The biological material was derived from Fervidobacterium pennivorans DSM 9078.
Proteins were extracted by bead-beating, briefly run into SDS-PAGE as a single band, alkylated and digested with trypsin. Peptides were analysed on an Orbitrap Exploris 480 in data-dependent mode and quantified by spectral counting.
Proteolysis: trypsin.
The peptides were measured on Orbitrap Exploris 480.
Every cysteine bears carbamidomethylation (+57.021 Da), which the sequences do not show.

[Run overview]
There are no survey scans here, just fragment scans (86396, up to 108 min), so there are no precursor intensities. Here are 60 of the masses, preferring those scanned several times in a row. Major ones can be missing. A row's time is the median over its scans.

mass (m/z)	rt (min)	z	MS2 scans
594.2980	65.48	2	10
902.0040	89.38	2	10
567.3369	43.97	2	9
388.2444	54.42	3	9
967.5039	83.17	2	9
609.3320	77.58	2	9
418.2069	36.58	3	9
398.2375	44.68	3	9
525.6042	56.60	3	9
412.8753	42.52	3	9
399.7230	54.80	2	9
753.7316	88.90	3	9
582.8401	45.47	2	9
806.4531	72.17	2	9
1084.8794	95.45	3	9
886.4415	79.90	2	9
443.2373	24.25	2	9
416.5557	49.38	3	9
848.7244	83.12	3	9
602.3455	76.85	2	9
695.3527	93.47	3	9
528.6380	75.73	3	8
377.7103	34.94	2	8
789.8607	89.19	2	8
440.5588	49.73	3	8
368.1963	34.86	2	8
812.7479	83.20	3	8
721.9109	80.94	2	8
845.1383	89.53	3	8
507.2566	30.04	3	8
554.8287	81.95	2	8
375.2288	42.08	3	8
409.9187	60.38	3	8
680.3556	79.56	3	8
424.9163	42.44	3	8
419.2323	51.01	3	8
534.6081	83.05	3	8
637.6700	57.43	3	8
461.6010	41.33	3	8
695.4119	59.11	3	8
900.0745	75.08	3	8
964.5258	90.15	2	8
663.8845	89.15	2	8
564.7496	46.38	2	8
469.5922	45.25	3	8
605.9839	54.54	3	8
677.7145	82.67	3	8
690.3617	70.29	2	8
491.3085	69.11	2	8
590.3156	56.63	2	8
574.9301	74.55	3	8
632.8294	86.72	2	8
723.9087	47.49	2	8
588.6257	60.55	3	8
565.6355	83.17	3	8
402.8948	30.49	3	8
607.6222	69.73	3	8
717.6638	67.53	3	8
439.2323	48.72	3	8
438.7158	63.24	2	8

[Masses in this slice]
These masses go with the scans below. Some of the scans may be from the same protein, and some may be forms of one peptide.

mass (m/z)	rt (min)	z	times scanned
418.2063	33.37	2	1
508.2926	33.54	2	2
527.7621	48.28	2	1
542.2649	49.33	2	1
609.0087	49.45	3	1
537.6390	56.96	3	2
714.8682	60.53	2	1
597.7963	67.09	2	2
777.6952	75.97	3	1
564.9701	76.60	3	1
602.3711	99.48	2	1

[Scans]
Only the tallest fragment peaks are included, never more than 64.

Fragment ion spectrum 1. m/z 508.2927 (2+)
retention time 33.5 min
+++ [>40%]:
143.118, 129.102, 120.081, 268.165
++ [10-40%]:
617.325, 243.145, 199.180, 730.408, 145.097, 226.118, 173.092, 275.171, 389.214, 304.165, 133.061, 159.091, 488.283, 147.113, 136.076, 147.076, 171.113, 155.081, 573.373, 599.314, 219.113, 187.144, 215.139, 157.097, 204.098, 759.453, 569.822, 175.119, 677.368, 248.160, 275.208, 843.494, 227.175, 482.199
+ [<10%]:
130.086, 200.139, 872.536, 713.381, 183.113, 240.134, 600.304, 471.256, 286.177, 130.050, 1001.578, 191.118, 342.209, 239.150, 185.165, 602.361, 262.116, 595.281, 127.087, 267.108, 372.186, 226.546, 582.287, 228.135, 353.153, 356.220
Leading candidate: LTAIEVNQK
Confidence: near certain, 99%
From: Phosphohydrolase (Ferpe_1267, H9UCV4)
Fragment matches:
129.10  y1-H2O
130.09  y1-NH3
147.11  y1
187.14  a2
215.14  b2
268.17  b3-H2O
275.17  y2
286.18  b3
372.19  y3-NH3
389.21  y3
471.26  y4-NH3
488.28  y4
599.31  y5-H2O
600.30  y5-NH3
617.33  y5
713.38  y6-NH3
730.41  y6
Probable co-eluting peptide: GISQHELWGIQKK, 3+, precursor 508.62. Ions: b2 171.11, y2 275.21, y5 573.37, y6 759.45, y7 872.54, y8 1001.58

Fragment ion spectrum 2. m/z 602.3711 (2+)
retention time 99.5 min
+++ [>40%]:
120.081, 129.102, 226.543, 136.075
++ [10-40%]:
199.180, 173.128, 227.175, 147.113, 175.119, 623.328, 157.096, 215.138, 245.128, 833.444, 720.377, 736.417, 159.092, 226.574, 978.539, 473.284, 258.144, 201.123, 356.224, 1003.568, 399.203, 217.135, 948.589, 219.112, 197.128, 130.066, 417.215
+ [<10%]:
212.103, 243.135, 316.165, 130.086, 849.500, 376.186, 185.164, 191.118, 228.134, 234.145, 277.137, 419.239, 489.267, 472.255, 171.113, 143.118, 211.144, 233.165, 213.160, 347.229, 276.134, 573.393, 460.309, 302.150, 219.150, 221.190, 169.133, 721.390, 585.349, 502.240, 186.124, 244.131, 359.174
Leading candidate: GVVDFLLLLSK
Confidence: near certain, 99%
From: Phosphohydrolase (Ferpe_1267, H9UCV4)
Fragment matches:
120.08  Imm-F
129.10  a2
130.09  y1-NH3
147.11  y1
157.10  b2
234.15  y2
347.23  y3
376.19  internal DFL
460.31  y4
489.27  internal DFLL
573.39  y5
948.59  y8

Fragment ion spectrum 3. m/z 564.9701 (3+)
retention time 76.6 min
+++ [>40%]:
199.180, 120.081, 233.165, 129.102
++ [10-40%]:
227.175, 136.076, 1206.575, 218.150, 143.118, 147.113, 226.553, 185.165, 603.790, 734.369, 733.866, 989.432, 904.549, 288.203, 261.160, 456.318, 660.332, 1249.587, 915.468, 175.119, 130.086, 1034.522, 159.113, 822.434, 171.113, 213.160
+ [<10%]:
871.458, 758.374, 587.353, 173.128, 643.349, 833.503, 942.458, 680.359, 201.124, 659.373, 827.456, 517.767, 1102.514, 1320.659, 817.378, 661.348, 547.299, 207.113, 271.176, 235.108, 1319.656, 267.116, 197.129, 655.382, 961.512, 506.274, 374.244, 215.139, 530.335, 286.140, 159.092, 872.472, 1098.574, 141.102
Leading candidate: LIFLGDYIDRGPDAK
Confidence: near certain, 99%
From: Phosphohydrolase (Ferpe_1267, H9UCV4)
Fragment matches:
120.08  Imm-F
129.10  y1-H2O
130.09  y1-NH3
136.08  Imm-Y
143.12  internal LG-CO
147.11  y1
171.11  internal LG
199.18  a2
201.12  y2-NH3
218.15  y2
227.18  b2
233.17  internal IF-CO
261.16  internal IF
286.14  internal LGD
374.24  b3
517.77  y9^2+
603.79  y11^2+
643.35  y6
659.37  b6
660.33  y12^2+
733.87  y13^2+
734.37  y13^2+ 13C
758.37  y7
822.43  b7
871.46  y8
1034.52  y9
1206.58  y11
1319.66  y12
1320.66  y12 13C

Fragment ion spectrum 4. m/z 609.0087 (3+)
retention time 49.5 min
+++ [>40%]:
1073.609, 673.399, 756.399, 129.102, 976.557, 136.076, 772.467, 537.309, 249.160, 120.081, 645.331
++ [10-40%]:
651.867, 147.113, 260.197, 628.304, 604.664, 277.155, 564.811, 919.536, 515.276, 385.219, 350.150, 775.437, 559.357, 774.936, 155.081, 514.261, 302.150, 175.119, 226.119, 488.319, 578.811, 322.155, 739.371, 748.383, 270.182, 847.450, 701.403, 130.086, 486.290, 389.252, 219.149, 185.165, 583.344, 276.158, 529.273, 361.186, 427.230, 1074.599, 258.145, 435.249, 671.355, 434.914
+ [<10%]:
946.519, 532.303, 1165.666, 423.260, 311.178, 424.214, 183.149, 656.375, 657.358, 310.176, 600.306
Leading candidate: YLFVHGGVRPNVPIEK
Confidence: near certain, 99%
From: Phosphohydrolase (Ferpe_1267, H9UCV4)
Fragment matches:
120.08  Imm-F
129.10  y1-H2O
130.09  y1-NH3
136.08  Imm-Y
147.11  y1
249.16  a2
258.15  y2-H2O
276.16  y2
277.16  b2
486.29  y4
515.28  b9^2+
583.34  y11^2+
651.87  y12^2+
701.40  y13^2+
774.94  y14^2+
775.44  b14^2+
1165.67  y11

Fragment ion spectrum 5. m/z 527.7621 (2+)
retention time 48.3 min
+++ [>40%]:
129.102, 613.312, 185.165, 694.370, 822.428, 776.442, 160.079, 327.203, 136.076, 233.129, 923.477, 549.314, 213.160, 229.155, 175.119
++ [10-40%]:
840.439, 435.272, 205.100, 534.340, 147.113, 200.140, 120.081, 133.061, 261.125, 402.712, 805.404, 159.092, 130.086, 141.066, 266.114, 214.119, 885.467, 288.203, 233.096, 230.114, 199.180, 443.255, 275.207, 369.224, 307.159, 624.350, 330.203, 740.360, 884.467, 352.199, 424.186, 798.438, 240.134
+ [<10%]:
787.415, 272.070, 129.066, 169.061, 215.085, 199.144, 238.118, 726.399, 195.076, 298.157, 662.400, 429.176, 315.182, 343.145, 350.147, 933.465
Leading candidate: MTQCVFLR
Confidence: near certain, 99%
From: Phosphohydrolase (Ferpe_1267, H9UCV4)
Fragment matches:
120.08  Imm-F
175.12  y1
205.10  a2
215.09  b2-H2O
233.10  b2
288.20  y2
343.15  b3-H2O
435.27  y3
534.34  y4
694.37  y5
805.40  y6-NH3
822.43  y6
923.48  y7
Probable co-eluting peptide: IVNIPM[+15.9949]PPR, 2+, precursor 526.80. Ions: b2 213.16, b3 327.20, y3 369.22, y5 613.31, y6 726.40, y7 840.44

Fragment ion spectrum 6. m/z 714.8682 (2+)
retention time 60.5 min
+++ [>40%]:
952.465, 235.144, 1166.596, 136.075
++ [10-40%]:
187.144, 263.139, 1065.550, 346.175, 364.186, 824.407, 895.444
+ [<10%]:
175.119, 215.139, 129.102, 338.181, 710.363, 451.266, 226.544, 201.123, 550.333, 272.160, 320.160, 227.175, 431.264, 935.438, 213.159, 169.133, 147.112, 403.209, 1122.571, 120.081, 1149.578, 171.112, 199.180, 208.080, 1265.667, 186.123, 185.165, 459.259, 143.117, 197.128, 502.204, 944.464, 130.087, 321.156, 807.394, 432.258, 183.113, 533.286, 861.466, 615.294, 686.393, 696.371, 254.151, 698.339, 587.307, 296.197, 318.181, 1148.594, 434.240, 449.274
Leading candidate: YVTIGANCVIYR
Confidence: near certain, 99%
From: UDP-3-O-(3-hydroxymyristoyl) glucosamine N-acyltransferase (Ferpe_0151, H9U9W1)
Fragment matches:
136.08  Imm-Y
143.12  internal IG-CO
171.11  internal IG
175.12  y1
183.11  internal VT-H2O
185.17  internal VI-CO
187.14  internal TI-CO
197.13  internal TI-H2O
201.12  internal VT
213.16  internal VI
215.14  internal TI
235.14  a2
254.15  internal TIG-H2O
263.14  b2
272.16  internal TIG
321.16  y2-NH3
338.18  y2
346.18  b3-H2O
364.19  b3
434.24  y3-NH3
451.27  y3
459.26  b4-H2O
550.33  y4
710.36  y5
824.41  y6
895.44  y7
935.44  y8-NH3
952.47  y8
1065.55  y9
1148.59  y10-H2O
1149.58  y10-NH3
1166.60  y10
1265.67  y11

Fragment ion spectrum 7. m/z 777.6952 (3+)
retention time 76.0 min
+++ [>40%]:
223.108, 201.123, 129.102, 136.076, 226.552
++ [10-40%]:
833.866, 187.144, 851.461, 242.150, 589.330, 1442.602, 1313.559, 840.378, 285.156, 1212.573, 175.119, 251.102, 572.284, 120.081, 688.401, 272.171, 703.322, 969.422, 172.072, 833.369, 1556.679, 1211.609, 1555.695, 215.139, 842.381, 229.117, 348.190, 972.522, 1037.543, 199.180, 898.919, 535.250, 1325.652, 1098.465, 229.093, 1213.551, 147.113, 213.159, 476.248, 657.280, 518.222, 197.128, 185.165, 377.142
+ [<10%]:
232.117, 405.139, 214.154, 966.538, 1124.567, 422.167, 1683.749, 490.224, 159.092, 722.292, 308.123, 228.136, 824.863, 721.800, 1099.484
Leading candidate: SYGNLIQLETNEEHMSFYR
Confidence: near certain, 99%
From: Phosphohydrolase (Ferpe_1267, H9UCV4)
Fragment matches:
120.08  Imm-F
136.08  Imm-Y
172.07  internal GN
175.12  y1
214.15  internal IQ-CO
223.11  a2
228.14  internal NL
242.15  internal IQ
251.10  b2
285.16  internal GNL
308.12  b3
405.14  b4-NH3
422.17  b4
518.22  b5-NH3
535.25  b5
572.28  y4
657.28  y10^2+
703.32  y5
721.80  y11^2+
833.37  y13-H2O^2+
833.87  y13-NH3^2+
840.38  y6
842.38  y13^2+
898.92  y14^2+
969.42  y7
1098.47  y8
1313.56  y10
1442.60  y11
1555.70  y12
1683.75  y13

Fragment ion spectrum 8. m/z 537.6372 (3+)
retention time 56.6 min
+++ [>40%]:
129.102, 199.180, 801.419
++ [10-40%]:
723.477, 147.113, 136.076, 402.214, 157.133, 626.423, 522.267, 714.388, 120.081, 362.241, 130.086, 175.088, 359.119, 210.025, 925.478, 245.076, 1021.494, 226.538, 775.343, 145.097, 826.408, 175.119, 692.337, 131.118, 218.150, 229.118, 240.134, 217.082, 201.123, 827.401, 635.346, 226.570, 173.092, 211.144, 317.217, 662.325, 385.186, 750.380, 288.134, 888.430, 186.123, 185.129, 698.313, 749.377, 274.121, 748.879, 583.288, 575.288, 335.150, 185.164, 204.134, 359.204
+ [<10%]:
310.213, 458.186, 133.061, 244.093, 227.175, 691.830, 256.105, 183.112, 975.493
Leading candidate: ATTDEKELPPLVLGK
Confidence: near certain, 99%
From: UDP-3-O-(3-hydroxymyristoyl) glucosamine N-acyltransferase (Ferpe_0151, H9U9W1)
Fragment matches:
129.10  y1-H2O
130.09  y1-NH3
145.10  a2
147.11  y1
173.09  b2
186.12  y2-H2O
204.13  y2
317.22  y3
362.24  y7^2+
626.42  y6
723.48  y7
775.34  b7
888.43  b8

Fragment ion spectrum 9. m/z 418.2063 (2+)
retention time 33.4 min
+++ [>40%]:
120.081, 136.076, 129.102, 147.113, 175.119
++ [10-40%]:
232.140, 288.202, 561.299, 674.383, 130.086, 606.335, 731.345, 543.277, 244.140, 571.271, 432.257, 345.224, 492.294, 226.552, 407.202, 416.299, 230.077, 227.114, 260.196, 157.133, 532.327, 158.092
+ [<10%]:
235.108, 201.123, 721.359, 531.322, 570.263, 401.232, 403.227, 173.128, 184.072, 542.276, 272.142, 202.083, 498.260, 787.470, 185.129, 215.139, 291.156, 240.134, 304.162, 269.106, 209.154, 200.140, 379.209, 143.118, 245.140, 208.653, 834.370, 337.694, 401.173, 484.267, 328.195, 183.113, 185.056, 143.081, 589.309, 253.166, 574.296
Leading candidate: NDNFLGR
Confidence: near certain, 99%
From: UDP-3-O-(3-hydroxymyristoyl) glucosamine N-acyltransferase (Ferpe_0151, H9U9W1)
Fragment matches:
120.08  Imm-F
158.09  y1-NH3
175.12  y1
202.08  a2
230.08  b2
232.14  y2
328.20  y3-NH3
345.22  y3
492.29  y4
589.31  y5-NH3
606.34  y5
721.36  y6

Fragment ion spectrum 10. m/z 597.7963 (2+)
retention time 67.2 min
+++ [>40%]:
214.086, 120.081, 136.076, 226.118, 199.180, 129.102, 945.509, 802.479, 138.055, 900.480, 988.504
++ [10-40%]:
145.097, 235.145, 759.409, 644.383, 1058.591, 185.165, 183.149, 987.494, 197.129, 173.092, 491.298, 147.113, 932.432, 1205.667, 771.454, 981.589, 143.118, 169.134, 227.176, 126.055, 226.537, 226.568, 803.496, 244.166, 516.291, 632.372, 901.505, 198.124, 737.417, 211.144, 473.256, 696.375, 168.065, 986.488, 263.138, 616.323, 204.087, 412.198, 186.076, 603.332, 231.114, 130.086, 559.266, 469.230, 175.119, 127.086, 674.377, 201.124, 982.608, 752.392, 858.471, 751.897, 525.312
Leading candidate: unknown
Several fragments fit a peptide of similar m/z: ATPQWFISVDKNNLR, 3+, precursor 596.98. Ions: b2 173.09, y1 175.12, y4 516.29, y5 644.38, y6 759.41, y8 945.51, y9 1058.59, y10 1205.67

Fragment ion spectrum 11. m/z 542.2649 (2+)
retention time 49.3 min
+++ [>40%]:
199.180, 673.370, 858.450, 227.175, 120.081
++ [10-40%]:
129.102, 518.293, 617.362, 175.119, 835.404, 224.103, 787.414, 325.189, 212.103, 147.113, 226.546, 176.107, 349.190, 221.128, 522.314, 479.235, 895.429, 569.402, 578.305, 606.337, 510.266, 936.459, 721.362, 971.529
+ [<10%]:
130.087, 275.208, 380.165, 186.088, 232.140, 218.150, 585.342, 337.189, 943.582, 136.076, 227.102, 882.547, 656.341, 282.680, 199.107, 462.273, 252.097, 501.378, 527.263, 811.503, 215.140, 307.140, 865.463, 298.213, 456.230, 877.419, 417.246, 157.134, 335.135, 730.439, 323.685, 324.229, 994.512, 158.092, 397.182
Compared with scan 9, the neutral mass is about 248.12 Da heavier. The peaks in common include that scan's y1, y2, y5 and y6.
Leading candidate: FTNDNFLGR
Confidence: very likely, 95%
From: UDP-3-O-(3-hydroxymyristoyl) glucosamine N-acyltransferase (Ferpe_0151, H9U9W1)
Fragment matches:
120.08  Imm-F
158.09  y1-NH3
175.12  y1
221.13  a2
232.14  y2
606.34  y5
721.36  y6
835.40  y7
936.46  y8

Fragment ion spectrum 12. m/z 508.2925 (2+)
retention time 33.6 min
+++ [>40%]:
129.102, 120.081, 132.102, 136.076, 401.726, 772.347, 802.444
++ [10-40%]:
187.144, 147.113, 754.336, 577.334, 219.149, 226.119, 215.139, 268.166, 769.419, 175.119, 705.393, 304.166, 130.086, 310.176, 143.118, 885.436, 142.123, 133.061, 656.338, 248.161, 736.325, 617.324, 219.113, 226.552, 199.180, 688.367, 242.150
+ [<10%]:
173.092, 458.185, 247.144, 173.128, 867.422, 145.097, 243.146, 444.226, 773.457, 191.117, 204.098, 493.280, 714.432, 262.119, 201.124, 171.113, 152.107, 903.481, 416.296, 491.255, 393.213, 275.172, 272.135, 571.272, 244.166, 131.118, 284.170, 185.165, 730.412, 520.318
Same precursor as scan 1 and at about the same time. Shared peaks include scan 1's b2, y1, y2, y5 and y6.
Leading candidate: LTAIEVNQK
Confidence: very likely, 90%
From: Phosphohydrolase (Ferpe_1267, H9UCV4)
Fragment matches:
129.10  y1-H2O
130.09  y1-NH3
147.11  y1
187.14  a2
215.14  b2
268.17  b3-H2O
275.17  y2
617.32  y5
730.41  y6

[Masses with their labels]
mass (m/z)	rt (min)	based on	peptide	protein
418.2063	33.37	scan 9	NDNFLGR	UDP-3-O-(3-hydroxymyristoyl) glucosamine N-acyltransferase (H9U9W1)
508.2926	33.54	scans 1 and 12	LTAIEVNQK	Phosphohydrolase (H9UCV4)
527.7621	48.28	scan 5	MTQCVFLR	Phosphohydrolase (H9UCV4)
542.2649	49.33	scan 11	FTNDNFLGR	UDP-3-O-(3-hydroxymyristoyl) glucosamine N-acyltransferase (H9U9W1)
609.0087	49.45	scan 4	YLFVHGGVRPNVPIEK	Phosphohydrolase (H9UCV4)
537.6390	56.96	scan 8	ATTDEKELPPLVLGK	UDP-3-O-(3-hydroxymyristoyl) glucosamine N-acyltransferase (H9U9W1)
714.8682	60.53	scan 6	YVTIGANCVIYR	UDP-3-O-(3-hydroxymyristoyl) glucosamine N-acyltransferase (H9U9W1)
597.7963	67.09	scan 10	unknown	-
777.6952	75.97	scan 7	SYGNLIQLETNEEHMSFYR	Phosphohydrolase (H9UCV4)
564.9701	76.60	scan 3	LIFLGDYIDRGPDAK	Phosphohydrolase (H9UCV4)
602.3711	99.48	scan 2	GVVDFLLLLSK	Phosphohydrolase (H9UCV4)

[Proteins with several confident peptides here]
- Scans 1, 2, 3, 4, 5, 7 and 12: 6 peptides of Phosphohydrolase (Ferpe_1267, H9UCV4). These scans cover residues 31-64, 95-113, 124-139 and 192-200 of its 211 residues.
- Scans 6, 8, 9 and 11: 4 peptides of UDP-3-O-(3-hydroxymyristoyl) glucosamine N-acyltransferase (Ferpe_0151, H9U9W1). These scans cover residues 67-93 and 163-171 of its 249 residues.